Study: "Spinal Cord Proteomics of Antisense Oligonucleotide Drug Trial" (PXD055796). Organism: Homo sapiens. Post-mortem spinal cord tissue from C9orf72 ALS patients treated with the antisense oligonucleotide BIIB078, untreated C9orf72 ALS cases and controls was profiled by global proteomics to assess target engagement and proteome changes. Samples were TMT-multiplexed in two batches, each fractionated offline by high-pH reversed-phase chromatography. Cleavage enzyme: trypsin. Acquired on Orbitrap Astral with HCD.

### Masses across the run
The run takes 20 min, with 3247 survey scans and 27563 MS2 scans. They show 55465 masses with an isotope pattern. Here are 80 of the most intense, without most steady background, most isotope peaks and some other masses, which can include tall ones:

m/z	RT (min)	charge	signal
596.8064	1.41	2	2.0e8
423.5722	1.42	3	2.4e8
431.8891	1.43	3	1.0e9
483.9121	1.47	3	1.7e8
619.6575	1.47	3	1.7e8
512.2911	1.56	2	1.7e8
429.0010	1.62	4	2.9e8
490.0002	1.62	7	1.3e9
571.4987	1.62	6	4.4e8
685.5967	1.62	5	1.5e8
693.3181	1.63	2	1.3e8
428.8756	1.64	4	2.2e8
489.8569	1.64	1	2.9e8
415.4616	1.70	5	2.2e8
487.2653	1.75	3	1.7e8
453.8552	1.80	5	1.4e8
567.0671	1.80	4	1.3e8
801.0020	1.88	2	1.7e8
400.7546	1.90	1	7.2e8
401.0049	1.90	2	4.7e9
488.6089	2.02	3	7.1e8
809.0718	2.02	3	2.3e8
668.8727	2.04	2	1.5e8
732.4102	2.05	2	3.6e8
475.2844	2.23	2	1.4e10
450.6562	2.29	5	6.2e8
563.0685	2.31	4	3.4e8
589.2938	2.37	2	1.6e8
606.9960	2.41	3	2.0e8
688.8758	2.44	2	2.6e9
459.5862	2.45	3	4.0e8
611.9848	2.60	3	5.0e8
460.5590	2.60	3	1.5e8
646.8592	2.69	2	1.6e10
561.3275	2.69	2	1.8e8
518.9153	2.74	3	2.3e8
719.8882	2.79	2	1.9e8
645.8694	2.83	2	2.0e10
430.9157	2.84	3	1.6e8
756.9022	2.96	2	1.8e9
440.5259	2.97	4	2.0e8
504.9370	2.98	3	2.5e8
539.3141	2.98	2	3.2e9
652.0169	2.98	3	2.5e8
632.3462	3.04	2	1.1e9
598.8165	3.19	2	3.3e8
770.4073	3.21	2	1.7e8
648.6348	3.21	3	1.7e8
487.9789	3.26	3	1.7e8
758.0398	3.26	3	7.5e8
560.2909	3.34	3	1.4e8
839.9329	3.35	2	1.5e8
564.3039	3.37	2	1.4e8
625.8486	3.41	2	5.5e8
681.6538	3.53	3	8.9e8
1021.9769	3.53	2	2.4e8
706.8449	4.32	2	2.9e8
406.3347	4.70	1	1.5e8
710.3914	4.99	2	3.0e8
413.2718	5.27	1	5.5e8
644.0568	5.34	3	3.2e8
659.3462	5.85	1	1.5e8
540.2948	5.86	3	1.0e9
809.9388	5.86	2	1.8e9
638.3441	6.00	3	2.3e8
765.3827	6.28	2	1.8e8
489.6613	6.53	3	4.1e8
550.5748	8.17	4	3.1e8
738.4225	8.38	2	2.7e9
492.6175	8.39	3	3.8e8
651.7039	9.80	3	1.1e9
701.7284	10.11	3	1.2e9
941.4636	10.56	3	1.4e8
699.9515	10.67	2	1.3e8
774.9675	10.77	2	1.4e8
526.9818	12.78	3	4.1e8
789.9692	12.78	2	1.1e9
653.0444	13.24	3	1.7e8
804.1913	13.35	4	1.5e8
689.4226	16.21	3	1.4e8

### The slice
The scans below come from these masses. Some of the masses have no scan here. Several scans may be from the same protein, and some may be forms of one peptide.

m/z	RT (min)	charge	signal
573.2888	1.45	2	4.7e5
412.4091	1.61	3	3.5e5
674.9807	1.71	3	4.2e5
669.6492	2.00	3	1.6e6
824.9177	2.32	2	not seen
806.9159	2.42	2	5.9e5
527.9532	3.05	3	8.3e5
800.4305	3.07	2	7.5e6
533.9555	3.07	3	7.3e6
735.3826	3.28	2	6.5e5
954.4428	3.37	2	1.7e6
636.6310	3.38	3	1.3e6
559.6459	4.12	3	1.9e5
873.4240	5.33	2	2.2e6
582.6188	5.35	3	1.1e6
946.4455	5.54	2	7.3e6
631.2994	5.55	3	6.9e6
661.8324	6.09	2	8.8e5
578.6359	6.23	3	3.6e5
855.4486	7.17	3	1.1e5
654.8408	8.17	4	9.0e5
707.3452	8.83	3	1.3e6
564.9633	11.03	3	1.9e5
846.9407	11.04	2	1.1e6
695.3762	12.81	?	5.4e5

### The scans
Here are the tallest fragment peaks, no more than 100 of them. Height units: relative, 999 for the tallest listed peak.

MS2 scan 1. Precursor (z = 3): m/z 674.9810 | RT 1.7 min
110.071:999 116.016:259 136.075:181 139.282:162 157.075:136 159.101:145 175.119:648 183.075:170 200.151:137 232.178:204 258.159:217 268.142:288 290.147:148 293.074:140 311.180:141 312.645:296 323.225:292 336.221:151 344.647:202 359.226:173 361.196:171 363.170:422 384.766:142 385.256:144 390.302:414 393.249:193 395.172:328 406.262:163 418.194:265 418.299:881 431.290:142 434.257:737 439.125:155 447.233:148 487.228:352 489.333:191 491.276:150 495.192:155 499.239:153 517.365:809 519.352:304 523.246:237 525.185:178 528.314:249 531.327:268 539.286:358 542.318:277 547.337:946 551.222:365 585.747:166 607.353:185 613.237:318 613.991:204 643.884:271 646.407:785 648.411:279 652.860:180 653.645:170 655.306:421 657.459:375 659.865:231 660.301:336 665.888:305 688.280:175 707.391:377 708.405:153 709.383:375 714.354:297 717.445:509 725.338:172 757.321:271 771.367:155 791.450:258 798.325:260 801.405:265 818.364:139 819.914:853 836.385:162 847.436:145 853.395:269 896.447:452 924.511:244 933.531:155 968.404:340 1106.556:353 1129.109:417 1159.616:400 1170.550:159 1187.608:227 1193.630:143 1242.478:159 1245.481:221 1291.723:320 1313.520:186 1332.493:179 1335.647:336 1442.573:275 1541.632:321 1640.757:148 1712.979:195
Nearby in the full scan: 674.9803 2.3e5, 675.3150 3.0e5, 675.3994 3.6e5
Ranking:
1. [TMTpro]-LVEAC[Carbamidomethyl]NDQTHNM[Oxidation]DR (prob. 99%)
What each peak is:
m/z 110.07: H immonium
m/z 175.12: y1
m/z 290.15: y2
m/z 312.65: y5-CH4SO^2
m/z 344.65: y5^2
m/z 363.17: y6-CH4SO^2
m/z 390.30: a1
m/z 395.17: y6^2
m/z 418.30: b1
m/z 487.23: y4-CH4SO
m/z 517.37: b2
m/z 551.22: y4
m/z 646.41: b3
m/z 653.65: parent-CH4SO^3
m/z 688.28: y5
m/z 717.45: b4
m/z 853.40: y7-CH4SO
m/z 1106.56: b7
m/z 1313.52: y11-CH4SO
m/z 1335.65: b9
m/z 1442.57: y12-CH4SO
m/z 1541.63: y13-CH4SO

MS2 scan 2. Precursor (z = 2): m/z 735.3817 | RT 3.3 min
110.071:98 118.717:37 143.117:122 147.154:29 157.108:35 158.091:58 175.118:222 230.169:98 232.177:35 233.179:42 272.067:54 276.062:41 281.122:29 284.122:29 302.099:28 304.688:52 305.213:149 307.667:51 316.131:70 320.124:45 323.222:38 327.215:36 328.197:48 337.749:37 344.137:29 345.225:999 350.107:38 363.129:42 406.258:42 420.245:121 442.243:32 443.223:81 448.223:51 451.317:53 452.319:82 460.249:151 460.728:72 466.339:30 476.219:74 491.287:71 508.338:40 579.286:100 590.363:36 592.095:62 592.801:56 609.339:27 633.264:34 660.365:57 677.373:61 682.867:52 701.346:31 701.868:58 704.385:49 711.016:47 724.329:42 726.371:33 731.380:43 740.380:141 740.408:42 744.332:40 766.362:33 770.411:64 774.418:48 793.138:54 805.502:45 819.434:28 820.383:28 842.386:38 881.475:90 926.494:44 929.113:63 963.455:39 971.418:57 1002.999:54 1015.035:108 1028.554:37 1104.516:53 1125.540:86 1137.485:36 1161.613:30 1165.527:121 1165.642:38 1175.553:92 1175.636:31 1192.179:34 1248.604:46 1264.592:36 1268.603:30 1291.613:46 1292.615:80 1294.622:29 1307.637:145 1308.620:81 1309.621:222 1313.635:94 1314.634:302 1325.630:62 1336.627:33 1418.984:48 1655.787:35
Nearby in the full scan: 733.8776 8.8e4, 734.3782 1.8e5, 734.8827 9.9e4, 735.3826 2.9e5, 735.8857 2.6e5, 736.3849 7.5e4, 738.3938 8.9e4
Ranking:
1. [TMTpro]-TTTC[Carbamidomethyl]LEDGIR (prob. 80%)
What each peak is:
m/z 157.11: y1-H2O
m/z 158.09: y1-NH3
m/z 175.12: y1
m/z 302.10: internal-EDG
m/z 305.21: whole tag
m/z 327.22: y3-H2O
m/z 328.20: y3-NH3
m/z 345.23: y3
m/z 406.26: b1
m/z 442.24: y4-H2O
m/z 443.22: y4-NH3
m/z 460.25: y4
m/z 476.22: internal-TTC[Carbamidomethyl]L
m/z 726.37: parent-H2O^2
m/z 881.48: b5
m/z 963.46: y8
m/z 1125.54: b7

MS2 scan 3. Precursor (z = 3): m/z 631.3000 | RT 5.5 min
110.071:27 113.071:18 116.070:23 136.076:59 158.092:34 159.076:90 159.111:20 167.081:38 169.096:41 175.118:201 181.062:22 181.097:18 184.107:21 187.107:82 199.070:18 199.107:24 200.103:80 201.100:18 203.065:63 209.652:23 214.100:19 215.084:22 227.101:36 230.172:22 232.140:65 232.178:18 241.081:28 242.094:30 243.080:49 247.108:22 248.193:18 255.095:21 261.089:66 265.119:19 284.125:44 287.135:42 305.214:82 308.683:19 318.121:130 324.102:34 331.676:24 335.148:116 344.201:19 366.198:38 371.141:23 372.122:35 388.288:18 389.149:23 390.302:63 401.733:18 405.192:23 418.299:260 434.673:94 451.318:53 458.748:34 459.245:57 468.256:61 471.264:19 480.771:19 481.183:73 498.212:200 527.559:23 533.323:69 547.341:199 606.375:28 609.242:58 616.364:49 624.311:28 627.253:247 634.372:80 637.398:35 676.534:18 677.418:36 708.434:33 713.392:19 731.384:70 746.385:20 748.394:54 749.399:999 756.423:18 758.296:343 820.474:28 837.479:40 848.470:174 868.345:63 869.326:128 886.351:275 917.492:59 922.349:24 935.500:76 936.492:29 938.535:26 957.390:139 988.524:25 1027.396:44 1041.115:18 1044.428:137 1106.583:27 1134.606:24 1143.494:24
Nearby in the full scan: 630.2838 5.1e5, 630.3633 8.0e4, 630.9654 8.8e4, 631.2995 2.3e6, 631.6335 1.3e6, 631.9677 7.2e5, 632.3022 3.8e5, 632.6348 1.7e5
Ranking:
1. [TMTpro]-LESDVSAQMEYC[Carbamidomethyl]R (prob. 99%)
What each peak is:
m/z 136.08: Y immonium
m/z 158.09: y1-NH3
m/z 159.08: internal-SA
m/z 159.11: internal-VS-CO
m/z 169.10: internal-VS-H2O
m/z 175.12: y1
m/z 187.11: internal-VS
m/z 200.10: internal-AQ
m/z 203.07: internal-SD
m/z 243.08: internal-ME-H2O
m/z 261.09: internal-ME
m/z 287.14: internal-SAQ
m/z 305.21: whole tag
m/z 318.12: y2-NH3
m/z 324.10: internal-YC[Carbamidomethyl]
m/z 335.15: y2
m/z 371.14: y5-NH3^2
m/z 389.15: internal-QME
m/z 390.30: a1
m/z 418.30: b1
m/z 434.67: y6-H2O^2
m/z 481.18: y3-NH3
m/z 498.21: y3
m/z 547.34: b2
m/z 606.38: a3
m/z 609.24: y4-H2O
m/z 616.36: b3-H2O
m/z 627.25: y4
m/z 634.37: b3
m/z 731.38: b4-H2O
m/z 749.40: b4
m/z 758.30: y5
m/z 820.47: a5
m/z 848.47: b5
m/z 868.35: y6-H2O
m/z 869.33: y6-NH3
m/z 886.35: y6
m/z 917.49: b6-H2O
m/z 935.50: b6
m/z 957.39: y7
m/z 988.52: b7-H2O
m/z 1027.40: y8-NH3
m/z 1044.43: y8
m/z 1134.61: b8
m/z 1143.49: y9

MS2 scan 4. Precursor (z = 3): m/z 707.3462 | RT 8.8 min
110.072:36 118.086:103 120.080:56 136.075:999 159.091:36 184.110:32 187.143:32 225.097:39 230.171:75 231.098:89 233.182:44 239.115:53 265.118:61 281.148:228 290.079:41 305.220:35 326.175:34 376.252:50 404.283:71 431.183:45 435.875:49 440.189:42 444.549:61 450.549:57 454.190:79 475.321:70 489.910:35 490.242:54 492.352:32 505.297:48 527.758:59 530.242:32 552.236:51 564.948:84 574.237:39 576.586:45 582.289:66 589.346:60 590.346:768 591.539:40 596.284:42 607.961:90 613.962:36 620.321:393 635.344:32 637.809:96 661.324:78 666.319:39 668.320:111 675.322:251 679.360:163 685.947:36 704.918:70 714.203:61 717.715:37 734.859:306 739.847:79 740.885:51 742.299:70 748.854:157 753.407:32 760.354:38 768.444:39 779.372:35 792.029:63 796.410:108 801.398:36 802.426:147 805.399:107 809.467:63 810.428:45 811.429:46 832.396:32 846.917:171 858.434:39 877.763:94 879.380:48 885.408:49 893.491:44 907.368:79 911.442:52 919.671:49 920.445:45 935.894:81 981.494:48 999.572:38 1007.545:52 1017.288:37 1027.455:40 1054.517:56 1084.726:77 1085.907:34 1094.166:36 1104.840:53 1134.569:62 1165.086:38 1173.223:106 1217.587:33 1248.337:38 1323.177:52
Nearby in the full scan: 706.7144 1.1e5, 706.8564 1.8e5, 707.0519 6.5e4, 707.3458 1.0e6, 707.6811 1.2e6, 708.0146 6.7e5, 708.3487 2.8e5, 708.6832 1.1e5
Ranking:
1. [TMTpro]-VADPDHDHTGFLTEYV (prob. 99%)
What each peak is:
m/z 110.07: H immonium
m/z 118.09: y1
m/z 120.08: F immonium
m/z 136.08: Y immonium
m/z 231.10: internal-TE
m/z 239.12: internal-HT
m/z 281.15: y2
m/z 404.28: b1
m/z 475.32: b2
m/z 527.76: b7^2
m/z 590.35: b3
m/z 596.28: b8^2
m/z 637.81: b9-H2O^2
m/z 666.32: b10-H2O^2
m/z 675.32: b10^2
m/z 739.85: b11-H2O^2
m/z 748.85: b11^2
m/z 802.43: b5
m/z 805.40: b12^2
m/z 846.92: b13-H2O^2
m/z 911.44: y8-H2O
m/z 920.45: b14^2
m/z 1054.52: b7

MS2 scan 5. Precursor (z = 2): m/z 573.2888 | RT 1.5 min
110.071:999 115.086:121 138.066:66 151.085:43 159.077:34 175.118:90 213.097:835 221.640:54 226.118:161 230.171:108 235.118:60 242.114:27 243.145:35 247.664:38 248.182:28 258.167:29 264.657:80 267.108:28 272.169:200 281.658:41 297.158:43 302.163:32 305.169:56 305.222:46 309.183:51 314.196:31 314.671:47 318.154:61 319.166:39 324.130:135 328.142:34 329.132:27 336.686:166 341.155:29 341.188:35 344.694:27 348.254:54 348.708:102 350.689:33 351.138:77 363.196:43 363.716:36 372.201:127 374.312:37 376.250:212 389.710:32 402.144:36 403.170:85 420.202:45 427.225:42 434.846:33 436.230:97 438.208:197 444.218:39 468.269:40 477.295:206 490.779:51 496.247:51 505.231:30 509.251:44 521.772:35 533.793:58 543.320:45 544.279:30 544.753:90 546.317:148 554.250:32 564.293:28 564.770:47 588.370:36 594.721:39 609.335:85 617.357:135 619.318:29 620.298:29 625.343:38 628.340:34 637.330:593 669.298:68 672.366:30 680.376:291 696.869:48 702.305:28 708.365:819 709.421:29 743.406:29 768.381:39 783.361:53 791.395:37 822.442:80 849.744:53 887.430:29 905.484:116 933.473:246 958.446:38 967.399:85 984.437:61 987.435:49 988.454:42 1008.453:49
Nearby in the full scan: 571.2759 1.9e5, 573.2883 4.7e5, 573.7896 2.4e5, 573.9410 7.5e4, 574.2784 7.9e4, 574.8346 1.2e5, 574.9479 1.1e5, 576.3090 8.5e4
Ranking:
1. [TMTpro]-ATC[Carbamidomethyl]APQHG (prob. 99%)
What each peak is:
m/z 110.07: H immonium
m/z 213.10: y2
m/z 226.12: internal-PQ
m/z 324.13: y3-NH3
m/z 341.16: y3
m/z 348.25: a1
m/z 376.25: b1
m/z 438.21: y4
m/z 477.30: b2
m/z 509.25: y5
m/z 564.77: parent-NH3^2
m/z 609.34: a3
m/z 619.32: b3-H2O
m/z 637.33: b3
m/z 708.37: b4
m/z 905.48: a6
m/z 933.47: b6

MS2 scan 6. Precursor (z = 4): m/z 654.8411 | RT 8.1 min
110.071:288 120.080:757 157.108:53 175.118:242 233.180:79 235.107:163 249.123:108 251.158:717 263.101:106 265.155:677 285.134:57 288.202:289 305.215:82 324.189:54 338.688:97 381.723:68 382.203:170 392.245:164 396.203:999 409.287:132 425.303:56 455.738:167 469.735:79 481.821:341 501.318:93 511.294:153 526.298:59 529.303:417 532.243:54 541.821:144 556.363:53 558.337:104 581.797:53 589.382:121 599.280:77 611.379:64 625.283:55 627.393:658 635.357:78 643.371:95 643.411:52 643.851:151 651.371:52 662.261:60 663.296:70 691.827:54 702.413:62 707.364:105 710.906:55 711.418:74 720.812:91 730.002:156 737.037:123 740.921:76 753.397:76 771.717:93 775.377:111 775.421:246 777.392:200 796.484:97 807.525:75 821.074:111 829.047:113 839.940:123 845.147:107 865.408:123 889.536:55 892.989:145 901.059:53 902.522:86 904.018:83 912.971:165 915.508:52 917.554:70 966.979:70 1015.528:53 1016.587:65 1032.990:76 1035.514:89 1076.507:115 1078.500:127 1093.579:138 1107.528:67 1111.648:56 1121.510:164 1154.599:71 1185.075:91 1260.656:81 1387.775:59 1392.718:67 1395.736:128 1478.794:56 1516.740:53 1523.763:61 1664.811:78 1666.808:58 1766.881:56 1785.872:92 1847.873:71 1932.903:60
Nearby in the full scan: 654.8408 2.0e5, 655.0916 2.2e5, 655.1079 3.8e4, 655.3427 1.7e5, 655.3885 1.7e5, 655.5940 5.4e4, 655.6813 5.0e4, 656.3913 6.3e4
Ranking:
1. [TMTpro]-SHFDFEEEDVDK[TMTpro]LEIR (prob. 99%)
What each peak is:
m/z 110.07: H immonium
m/z 120.08: F immonium
m/z 157.11: y1-H2O
m/z 175.12: y1
m/z 265.16: b2^2
m/z 288.20: y2
m/z 305.22: whole tag
m/z 338.69: b3^2
m/z 392.25: b1
m/z 396.20: b4^2
m/z 469.74: b5^2
m/z 481.82: y5^2
m/z 511.29: b2-H2O
m/z 529.30: b2
m/z 663.30: b8^2
m/z 710.91: y9^2
m/z 720.81: b9^2
m/z 775.42: y10^2
m/z 839.94: y11^2

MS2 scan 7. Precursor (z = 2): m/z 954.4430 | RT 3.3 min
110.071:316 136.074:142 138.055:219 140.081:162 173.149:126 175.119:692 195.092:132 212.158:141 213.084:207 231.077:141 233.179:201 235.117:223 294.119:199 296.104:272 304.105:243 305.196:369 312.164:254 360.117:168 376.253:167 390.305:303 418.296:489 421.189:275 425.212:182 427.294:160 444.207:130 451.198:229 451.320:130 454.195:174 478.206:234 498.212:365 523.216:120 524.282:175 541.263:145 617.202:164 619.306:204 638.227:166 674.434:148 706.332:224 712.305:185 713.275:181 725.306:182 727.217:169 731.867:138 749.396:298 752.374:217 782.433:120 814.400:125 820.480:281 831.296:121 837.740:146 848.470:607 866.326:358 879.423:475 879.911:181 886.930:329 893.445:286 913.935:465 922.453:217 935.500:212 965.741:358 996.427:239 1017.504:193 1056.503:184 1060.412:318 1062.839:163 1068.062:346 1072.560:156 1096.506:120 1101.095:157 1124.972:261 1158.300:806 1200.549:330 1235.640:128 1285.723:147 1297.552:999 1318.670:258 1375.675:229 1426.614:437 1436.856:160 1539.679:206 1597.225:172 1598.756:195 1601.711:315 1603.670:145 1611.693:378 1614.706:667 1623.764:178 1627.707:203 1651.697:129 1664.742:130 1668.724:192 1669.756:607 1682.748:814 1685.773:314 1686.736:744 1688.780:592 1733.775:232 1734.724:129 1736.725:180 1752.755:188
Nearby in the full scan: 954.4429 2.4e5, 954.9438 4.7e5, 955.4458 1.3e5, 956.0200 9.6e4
Against scan 3, the neutral mass is about 15.99 Da heavier. Shared peaks include that scan's b1, b4, b5, b6, y1 and y3. Shifted by that mass: scan 3's y8 to 1060.41.
Ranking:
1. [TMTpro]-LESDVSAQM[Oxidation]EYC[Carbamidomethyl]R (prob. 90%)
What each peak is:
m/z 136.07: Y immonium
m/z 175.12: y1
m/z 390.31: a1
m/z 418.30: b1
m/z 498.21: y3
m/z 749.40: b4
m/z 848.47: b5
m/z 935.50: b6
m/z 1060.41: y8
m/z 1297.55: y11-CH4SO
m/z 1733.78: b12

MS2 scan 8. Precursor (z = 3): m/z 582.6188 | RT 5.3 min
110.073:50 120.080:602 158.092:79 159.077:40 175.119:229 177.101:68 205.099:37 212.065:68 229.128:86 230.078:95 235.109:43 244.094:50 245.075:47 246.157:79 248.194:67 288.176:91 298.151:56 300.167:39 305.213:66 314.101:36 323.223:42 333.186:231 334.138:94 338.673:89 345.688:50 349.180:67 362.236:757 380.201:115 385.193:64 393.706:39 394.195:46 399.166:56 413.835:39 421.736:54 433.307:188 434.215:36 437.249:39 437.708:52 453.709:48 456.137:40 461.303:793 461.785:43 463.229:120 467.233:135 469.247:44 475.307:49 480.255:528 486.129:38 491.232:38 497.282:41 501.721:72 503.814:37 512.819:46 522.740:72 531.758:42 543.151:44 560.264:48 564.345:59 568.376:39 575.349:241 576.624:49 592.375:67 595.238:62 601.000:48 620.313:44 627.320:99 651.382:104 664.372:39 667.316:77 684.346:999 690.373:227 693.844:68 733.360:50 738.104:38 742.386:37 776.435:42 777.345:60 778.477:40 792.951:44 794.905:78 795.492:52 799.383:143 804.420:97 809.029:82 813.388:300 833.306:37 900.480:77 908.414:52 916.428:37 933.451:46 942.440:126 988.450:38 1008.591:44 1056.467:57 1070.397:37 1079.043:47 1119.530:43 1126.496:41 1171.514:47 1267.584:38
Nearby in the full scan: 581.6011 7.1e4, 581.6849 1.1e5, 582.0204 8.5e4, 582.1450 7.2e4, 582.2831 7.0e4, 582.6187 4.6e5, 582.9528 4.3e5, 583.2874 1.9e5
Ranking:
1. [TMTpro]-GVNDNEEGFFSAR (prob. 99%)
What each peak is:
m/z 120.08: F immonium
m/z 158.09: y1-NH3
m/z 159.08: internal-SA
m/z 175.12: y1
m/z 177.10: internal-GF-CO
m/z 205.10: internal-GF
m/z 229.13: y2-NH3
m/z 230.08: internal-ND
m/z 235.11: internal-FS
m/z 244.09: internal-NE
m/z 246.16: y2
m/z 305.21: whole tag
m/z 333.19: y3
m/z 334.14: internal-EGF
m/z 362.24: b1
m/z 433.31: a2
m/z 461.30: b2
m/z 463.23: y4-NH3
m/z 480.26: y4
m/z 575.35: b3
m/z 576.62: parent-H2O^3
m/z 627.32: y5
m/z 667.32: y6-NH3
m/z 684.35: y6
m/z 690.37: b4
m/z 804.42: b5
m/z 813.39: y7
m/z 916.43: b6-NH3
m/z 933.45: b6
m/z 942.44: y8
m/z 1056.47: y9
m/z 1119.53: b8
m/z 1171.51: y10

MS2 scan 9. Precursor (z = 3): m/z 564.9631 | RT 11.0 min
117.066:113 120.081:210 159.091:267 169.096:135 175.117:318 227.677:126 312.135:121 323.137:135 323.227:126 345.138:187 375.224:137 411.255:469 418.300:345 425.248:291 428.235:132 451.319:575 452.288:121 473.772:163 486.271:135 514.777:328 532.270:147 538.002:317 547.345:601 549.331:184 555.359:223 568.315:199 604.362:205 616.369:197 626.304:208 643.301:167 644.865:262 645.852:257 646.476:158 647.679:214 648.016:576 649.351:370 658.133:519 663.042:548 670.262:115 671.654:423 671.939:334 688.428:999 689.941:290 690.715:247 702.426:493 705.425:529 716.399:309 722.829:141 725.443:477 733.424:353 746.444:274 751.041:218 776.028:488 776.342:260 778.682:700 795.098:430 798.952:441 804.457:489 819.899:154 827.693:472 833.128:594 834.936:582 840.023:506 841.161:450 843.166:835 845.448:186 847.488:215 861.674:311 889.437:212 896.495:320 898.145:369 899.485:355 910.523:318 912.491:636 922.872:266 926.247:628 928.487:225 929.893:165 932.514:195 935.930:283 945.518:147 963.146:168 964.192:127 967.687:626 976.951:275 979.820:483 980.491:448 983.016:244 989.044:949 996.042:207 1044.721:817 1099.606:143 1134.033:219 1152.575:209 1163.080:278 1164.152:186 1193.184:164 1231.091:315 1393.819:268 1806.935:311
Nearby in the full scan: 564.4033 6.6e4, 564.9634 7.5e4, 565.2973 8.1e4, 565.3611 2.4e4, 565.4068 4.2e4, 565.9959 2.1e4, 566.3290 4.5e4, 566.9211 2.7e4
Ranking:
1. [TMTpro]-LEWAIDEDELR (prob. 90%)
What each peak is:
m/z 159.09: W immonium
m/z 175.12: y1
m/z 418.30: b1
m/z 532.27: y4
m/z 547.35: b2
m/z 643.30: y5-H2O
m/z 705.43: a3
m/z 733.42: b3
m/z 776.34: y6
m/z 804.46: b4
m/z 889.44: y7

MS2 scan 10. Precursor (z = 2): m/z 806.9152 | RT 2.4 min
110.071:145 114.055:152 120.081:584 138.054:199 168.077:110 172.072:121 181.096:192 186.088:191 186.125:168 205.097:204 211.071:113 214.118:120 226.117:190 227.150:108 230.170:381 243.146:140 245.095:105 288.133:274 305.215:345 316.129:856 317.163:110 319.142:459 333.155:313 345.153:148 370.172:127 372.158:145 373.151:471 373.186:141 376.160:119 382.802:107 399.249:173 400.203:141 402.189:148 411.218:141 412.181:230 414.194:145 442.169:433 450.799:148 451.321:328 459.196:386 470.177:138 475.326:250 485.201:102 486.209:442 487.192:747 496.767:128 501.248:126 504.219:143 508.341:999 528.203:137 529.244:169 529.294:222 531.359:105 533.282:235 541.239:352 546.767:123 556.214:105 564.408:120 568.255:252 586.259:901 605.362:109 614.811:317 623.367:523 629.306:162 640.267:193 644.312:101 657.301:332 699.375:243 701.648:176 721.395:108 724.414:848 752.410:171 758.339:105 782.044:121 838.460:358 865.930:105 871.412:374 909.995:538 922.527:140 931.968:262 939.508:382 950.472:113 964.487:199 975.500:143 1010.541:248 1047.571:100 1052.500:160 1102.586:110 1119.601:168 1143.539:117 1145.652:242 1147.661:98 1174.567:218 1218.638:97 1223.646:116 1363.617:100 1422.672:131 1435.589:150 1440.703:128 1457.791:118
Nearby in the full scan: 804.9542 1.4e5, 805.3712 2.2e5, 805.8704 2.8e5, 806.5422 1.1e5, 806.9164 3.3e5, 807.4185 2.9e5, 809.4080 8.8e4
Ranking:
1. QGFGNVATNTDGK[TMTpro] (prob. 99%)
What each peak is:
m/z 120.08: F immonium
m/z 168.08: b2-H2O
m/z 172.07: internal-GN
m/z 186.09: b2
m/z 186.13: internal-NV-CO
m/z 205.10: internal-GF
m/z 214.12: internal-NV
m/z 305.22: whole tag
m/z 316.13: b3-NH3
m/z 319.14: internal-FGN
m/z 333.16: b3
m/z 373.15: b4-NH3
m/z 376.16: internal-GFGN
m/z 451.32: y1
m/z 486.21: b5-H2O
m/z 487.19: b5-NH3
m/z 496.77: y7-H2O^2
m/z 504.22: b5
m/z 508.34: y2
m/z 586.26: b6-NH3
m/z 605.36: y3-H2O
m/z 623.37: y3
m/z 657.30: b7-NH3
m/z 724.41: y4
m/z 758.34: b8-NH3
m/z 838.46: y5
m/z 871.41: b9-H2O
m/z 939.51: y6
m/z 1010.54: y7
m/z 1223.65: y9

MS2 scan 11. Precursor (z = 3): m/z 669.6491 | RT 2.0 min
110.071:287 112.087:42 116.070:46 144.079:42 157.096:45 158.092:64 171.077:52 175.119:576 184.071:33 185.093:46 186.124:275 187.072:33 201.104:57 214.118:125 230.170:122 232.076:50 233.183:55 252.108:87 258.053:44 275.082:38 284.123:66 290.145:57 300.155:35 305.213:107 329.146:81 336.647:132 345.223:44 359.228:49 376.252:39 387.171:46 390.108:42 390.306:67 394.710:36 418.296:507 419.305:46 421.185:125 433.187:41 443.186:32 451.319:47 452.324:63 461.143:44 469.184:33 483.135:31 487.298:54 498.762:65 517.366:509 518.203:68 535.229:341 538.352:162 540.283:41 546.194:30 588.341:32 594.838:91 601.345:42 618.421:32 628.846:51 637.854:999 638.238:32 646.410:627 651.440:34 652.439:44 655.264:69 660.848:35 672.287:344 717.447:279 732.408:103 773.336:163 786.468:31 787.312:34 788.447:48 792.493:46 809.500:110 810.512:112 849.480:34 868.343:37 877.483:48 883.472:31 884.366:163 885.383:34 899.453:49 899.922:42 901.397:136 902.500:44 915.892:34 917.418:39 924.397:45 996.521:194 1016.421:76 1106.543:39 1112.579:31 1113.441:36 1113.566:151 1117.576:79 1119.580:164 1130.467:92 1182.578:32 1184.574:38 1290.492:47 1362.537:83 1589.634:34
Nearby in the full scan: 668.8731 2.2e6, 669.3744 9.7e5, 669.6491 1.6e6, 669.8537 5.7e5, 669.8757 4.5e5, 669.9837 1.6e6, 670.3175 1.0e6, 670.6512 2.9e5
Compared with scan 1, this peptide measures about 16.00 Da lighter. The peaks in common include that scan's b1, b2, b3, b4, b7, y1 and y2. Moved by the same mass, divided by the ion's charge: scan 1's y4 to 535.23, y5 to 672.29, y5^2 to 336.65, y6^2 to 387.17.
Ranking:
1. [TMTpro]-LVEAC[Carbamidomethyl]NDQTHNMDR (prob. 99%)
What each peak is:
m/z 110.07: H immonium
m/z 112.09: R-NH3 immonium
m/z 158.09: y1-NH3
m/z 175.12: y1
m/z 232.08: internal-AC[Carbamidomethyl]
m/z 252.11: internal-HN
m/z 275.08: internal-C[Carbamidomethyl]N
m/z 290.15: y2
m/z 300.16: internal-VEA
m/z 305.21: whole tag
m/z 336.65: y5^2
m/z 387.17: y6^2
m/z 390.11: internal-C[Carbamidomethyl]ND
m/z 390.31: a1
m/z 418.30: b1
m/z 421.19: y3
m/z 461.14: internal-AC[Carbamidomethyl]ND
m/z 517.37: b2
m/z 518.20: y4-NH3
m/z 535.23: y4
m/z 646.41: b3
m/z 655.26: y5-NH3
m/z 672.29: y5
m/z 717.45: b4
m/z 773.34: y6
m/z 849.48: a5
m/z 877.48: b5
m/z 884.37: y7-NH3
m/z 901.40: y7
m/z 1016.42: y8
m/z 1106.54: b7
m/z 1113.44: y9-NH3
m/z 1130.47: y9
m/z 1290.49: y10
m/z 1589.63: y13

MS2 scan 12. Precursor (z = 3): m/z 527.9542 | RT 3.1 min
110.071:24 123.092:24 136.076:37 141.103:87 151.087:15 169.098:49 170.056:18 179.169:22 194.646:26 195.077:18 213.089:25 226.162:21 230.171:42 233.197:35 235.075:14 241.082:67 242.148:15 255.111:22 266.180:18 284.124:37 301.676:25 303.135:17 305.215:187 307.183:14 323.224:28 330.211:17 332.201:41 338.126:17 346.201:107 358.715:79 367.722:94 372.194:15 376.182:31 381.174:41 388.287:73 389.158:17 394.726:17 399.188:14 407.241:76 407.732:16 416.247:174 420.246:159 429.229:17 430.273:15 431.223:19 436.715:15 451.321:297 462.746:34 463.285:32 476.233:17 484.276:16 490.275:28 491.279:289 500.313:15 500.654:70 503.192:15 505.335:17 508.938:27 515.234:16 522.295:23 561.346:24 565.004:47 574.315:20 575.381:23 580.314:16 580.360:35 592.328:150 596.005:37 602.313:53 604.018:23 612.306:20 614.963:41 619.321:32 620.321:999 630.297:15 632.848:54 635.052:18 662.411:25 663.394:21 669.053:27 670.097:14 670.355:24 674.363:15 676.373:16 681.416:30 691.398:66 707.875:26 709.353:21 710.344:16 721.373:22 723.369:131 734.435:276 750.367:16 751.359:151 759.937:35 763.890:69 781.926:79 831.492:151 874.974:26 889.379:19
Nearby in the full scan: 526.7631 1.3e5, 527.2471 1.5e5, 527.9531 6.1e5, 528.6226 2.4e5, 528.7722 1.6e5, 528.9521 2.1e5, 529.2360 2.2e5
Ranking:
1. [TMTpro]-DAEMPAT[Dehydrated]EK[TMTpro] (prob. 85%)
What each peak is:
m/z 141.10: internal-PA-CO
m/z 169.10: internal-PA
m/z 226.16: y1^2
m/z 284.12: internal-AT[Dehydrated]E
m/z 305.22: whole tag
m/z 332.20: y3^2
m/z 358.72: y4-H2O^2
m/z 367.72: y4^2
m/z 381.17: internal-PAT[Dehydrated]E
m/z 407.24: y5-H2O^2
m/z 407.73: y5-NH3^2
m/z 416.25: y5^2
m/z 420.25: b1
m/z 451.32: y1
m/z 463.29: a2
m/z 491.28: b2
m/z 580.36: y2
m/z 592.33: a3
m/z 602.31: b3-H2O
m/z 620.32: b3
m/z 663.39: y3
m/z 723.37: a4
m/z 734.44: y4
m/z 751.36: b4
m/z 831.49: y5

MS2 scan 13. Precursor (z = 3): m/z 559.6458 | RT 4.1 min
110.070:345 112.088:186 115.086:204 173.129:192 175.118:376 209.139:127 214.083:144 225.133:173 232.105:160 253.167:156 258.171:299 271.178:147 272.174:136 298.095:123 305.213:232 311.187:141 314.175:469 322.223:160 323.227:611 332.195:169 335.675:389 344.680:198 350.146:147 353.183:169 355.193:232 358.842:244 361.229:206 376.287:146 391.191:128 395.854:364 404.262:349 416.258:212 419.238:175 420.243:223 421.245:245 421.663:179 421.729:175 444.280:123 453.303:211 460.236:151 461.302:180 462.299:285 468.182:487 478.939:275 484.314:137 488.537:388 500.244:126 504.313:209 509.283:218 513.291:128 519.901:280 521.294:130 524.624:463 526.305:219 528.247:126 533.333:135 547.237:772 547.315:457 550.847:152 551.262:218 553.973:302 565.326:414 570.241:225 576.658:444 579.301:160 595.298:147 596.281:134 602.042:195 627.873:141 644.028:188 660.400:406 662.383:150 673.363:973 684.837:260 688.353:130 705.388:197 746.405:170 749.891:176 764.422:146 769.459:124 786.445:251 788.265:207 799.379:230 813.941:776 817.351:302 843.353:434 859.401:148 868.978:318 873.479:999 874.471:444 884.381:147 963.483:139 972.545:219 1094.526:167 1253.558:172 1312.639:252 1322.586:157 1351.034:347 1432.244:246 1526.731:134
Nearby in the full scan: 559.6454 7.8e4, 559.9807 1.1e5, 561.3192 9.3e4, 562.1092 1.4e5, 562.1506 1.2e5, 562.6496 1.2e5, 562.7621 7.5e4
Ranking:
1. [TMTpro]-DQR[Deamidated]VSLEQQLR (prob. 50%)
2. [TMTpro]-DQ[Deamidated]RVSLEQQLR (prob. 40%)
These differ only in where the modification sits.
What each peak is (best match):
m/z 112.09: R-NH3 immonium
m/z 175.12: y1
m/z 271.18: y2-NH3
m/z 305.21: whole tag
m/z 344.68: b3-NH3^2
m/z 416.26: y3
m/z 420.24: b1
m/z 553.97: parent-NH3^3
m/z 565.33: y9^2
m/z 673.36: y5
m/z 688.35: b3-NH3
m/z 705.39: b3
m/z 786.45: y6
m/z 873.48: y7
m/z 874.47: b5-NH3
m/z 972.55: y8

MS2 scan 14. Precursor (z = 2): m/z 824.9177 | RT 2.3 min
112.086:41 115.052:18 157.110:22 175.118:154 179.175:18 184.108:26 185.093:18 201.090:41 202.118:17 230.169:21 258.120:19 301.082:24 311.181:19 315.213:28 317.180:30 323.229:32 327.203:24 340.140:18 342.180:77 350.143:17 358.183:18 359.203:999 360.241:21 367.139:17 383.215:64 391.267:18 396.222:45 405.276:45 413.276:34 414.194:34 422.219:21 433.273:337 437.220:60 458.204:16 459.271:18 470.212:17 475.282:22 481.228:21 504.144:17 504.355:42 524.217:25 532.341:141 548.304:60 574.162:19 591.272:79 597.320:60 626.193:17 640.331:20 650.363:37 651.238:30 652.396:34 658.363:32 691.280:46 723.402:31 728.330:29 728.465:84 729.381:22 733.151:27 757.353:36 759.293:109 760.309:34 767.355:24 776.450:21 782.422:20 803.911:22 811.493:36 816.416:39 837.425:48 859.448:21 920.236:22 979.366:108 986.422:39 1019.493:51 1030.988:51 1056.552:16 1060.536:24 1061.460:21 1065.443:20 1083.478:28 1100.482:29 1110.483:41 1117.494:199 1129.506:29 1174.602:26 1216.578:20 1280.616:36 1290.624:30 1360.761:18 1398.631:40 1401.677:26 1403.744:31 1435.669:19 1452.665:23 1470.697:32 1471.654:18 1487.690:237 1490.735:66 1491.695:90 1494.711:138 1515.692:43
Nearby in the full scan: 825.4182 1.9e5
Ranking:
1. [TMTpro]-QVPVTEGC[Carbamidomethyl]DPSR (prob. 99%)
What each peak is:
m/z 112.09: R-NH3 immonium
m/z 175.12: y1
m/z 185.09: internal-PS
m/z 342.18: y3-NH3
m/z 359.20: y3
m/z 405.28: a1
m/z 433.27: b1
m/z 504.36: a2
m/z 532.34: b2
m/z 691.28: y6
m/z 728.47: b4
m/z 811.49: b5-H2O
m/z 816.42: parent-NH3^2
m/z 1100.48: y10-NH3
m/z 1117.49: y10
m/z 1216.58: y11
m/z 1290.62: b9

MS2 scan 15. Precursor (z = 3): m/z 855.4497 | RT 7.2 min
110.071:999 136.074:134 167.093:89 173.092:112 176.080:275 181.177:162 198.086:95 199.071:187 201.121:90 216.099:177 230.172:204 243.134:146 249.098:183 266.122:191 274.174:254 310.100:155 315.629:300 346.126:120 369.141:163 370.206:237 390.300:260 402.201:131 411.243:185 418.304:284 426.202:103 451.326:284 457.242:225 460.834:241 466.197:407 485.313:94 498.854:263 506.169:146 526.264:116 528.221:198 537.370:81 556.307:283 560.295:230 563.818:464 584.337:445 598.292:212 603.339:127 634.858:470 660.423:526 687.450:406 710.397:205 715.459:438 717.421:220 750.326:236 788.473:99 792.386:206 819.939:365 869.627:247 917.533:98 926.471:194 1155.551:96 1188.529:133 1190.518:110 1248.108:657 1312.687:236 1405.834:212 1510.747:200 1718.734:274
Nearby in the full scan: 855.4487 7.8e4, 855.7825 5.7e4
Ranking:
1. [TMTpro]-LLEQEHIEINDTDSDGK[TMTpro] (prob. 99%)
What each peak is:
m/z 110.07: H immonium
m/z 390.30: a1
m/z 418.30: b1
m/z 451.33: y1
m/z 584.34: b7^2
m/z 660.42: b3
m/z 710.40: y4
m/z 788.47: b4
m/z 819.94: b11^2
m/z 917.53: b5
m/z 926.47: y6
m/z 1155.55: y8
m/z 1510.75: y11

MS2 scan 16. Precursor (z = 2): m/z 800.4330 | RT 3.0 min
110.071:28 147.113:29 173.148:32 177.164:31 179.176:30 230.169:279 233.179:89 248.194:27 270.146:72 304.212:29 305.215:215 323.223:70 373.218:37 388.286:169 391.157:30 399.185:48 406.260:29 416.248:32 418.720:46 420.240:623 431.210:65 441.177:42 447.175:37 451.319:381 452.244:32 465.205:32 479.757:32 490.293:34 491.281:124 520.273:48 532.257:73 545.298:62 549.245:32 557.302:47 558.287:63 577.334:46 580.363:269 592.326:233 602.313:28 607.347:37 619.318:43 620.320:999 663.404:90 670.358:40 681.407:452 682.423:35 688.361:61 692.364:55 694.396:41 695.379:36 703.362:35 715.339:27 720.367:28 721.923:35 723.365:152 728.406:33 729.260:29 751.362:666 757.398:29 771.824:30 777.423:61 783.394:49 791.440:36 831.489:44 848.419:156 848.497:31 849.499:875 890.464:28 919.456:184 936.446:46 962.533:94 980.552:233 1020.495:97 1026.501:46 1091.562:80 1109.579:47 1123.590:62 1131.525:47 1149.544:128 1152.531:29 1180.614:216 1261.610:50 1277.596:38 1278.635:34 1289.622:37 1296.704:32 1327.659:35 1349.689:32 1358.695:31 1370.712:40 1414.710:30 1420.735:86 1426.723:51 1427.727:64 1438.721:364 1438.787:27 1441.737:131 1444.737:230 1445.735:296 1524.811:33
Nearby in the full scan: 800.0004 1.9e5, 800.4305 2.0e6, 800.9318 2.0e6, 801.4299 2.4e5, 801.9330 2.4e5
Compared with scan 12, the neutral mass is about 18.01 Da heavier. Recurring here: that scan's b1, b2, b3, b4, y1 and y2. Shifted by that mass: that scan's y3 to 681.41, y5 to 849.50.
Ranking:
1. [TMTpro]-DAEMPATEK[TMTpro] (prob. 99%)
What each peak is:
m/z 270.15: internal-PAT
m/z 305.22: whole tag
m/z 399.19: internal-PATE
m/z 416.25: y5-H2O^2
m/z 420.24: b1
m/z 451.32: y1
m/z 491.28: b2
m/z 580.36: y2
m/z 592.33: a3
m/z 602.31: b3-H2O
m/z 620.32: b3
m/z 663.40: y3-H2O
m/z 681.41: y3
m/z 723.37: a4
m/z 751.36: b4
m/z 831.49: y5-H2O
m/z 848.42: b5
m/z 849.50: y5
m/z 919.46: b6
m/z 962.53: y6-H2O
m/z 980.55: y6
m/z 1020.50: b7
m/z 1091.56: y7-H2O
m/z 1109.58: y7
m/z 1131.53: b8-H2O
m/z 1149.54: b8
m/z 1180.61: y8

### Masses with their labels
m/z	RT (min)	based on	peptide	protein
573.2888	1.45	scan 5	[TMTpro]-ATC[Carbamidomethyl]APQHG	FLNA
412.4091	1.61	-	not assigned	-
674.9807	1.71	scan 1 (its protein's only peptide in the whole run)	[TMTpro]-LVEAC[Carbamidomethyl]NDQTHNM[Oxidation]DR	MTMR9 (rests on one peptide)
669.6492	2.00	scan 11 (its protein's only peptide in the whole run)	[TMTpro]-LVEAC[Carbamidomethyl]NDQTHNMDR	MTMR9 (rests on one peptide)
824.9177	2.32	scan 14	[TMTpro]-QVPVTEGC[Carbamidomethyl]DPSR	FLNA
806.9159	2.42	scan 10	QGFGNVATNTDGK[TMTpro]	FGB
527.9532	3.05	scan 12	[TMTpro]-DAEMPAT[Dehydrated]EK[TMTpro]	FLNA
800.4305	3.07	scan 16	[TMTpro]-DAEMPATEK[TMTpro]	FLNA
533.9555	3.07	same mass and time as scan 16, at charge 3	[TMTpro]-DAEMPATEK[TMTpro]	FLNA
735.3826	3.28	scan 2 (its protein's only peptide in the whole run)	[TMTpro]-TTTC[Carbamidomethyl]LEDGIR (uncertain)	HEATR5A, if the peptide is right (rests on one peptide)
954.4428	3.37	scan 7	[TMTpro]-LESDVSAQM[Oxidation]EYC[Carbamidomethyl]R	FGB
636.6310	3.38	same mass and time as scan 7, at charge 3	[TMTpro]-LESDVSAQM[Oxidation]EYC[Carbamidomethyl]R	FGB
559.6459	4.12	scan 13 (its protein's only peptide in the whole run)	[TMTpro]-DQR[Deamidated]VSLEQQLR (site uncertain)	PTPN23 (rests on one peptide)
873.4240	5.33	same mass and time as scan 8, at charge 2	[TMTpro]-GVNDNEEGFFSAR	FGB
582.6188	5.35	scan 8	[TMTpro]-GVNDNEEGFFSAR	FGB
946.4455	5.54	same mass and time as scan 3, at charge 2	[TMTpro]-LESDVSAQMEYC[Carbamidomethyl]R	FGB
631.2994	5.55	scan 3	[TMTpro]-LESDVSAQMEYC[Carbamidomethyl]R	FGB
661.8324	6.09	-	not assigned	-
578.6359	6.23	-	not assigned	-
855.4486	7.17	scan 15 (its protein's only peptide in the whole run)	[TMTpro]-LLEQEHIEINDTDSDGK[TMTpro]	RNASEL (rests on one peptide)
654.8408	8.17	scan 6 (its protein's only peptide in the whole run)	[TMTpro]-SHFDFEEEDVDK[TMTpro]LEIR	RASA3 (rests on one peptide)
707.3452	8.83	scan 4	[TMTpro]-VADPDHDHTGFLTEYV	MAPK1
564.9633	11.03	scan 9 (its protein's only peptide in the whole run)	[TMTpro]-LEWAIDEDELR	PSD2 (rests on one peptide)
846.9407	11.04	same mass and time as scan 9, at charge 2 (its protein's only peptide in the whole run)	[TMTpro]-LEWAIDEDELR	PSD2 (rests on one peptide)
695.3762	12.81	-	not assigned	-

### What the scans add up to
- Scans 3, 7, 8 and 10: 3 peptides of Fibrinogen beta chain (FGB, P02675). These scans cover residues 32-44, 212-224 and 301-313 of its 491 residues.
- Scans 5, 12, 14 and 16: 3 peptides of Filamin-A (FLNA, P21333). These scans cover residues 25-33, 1346-1357 and 2541-2548 of its 2647 residues.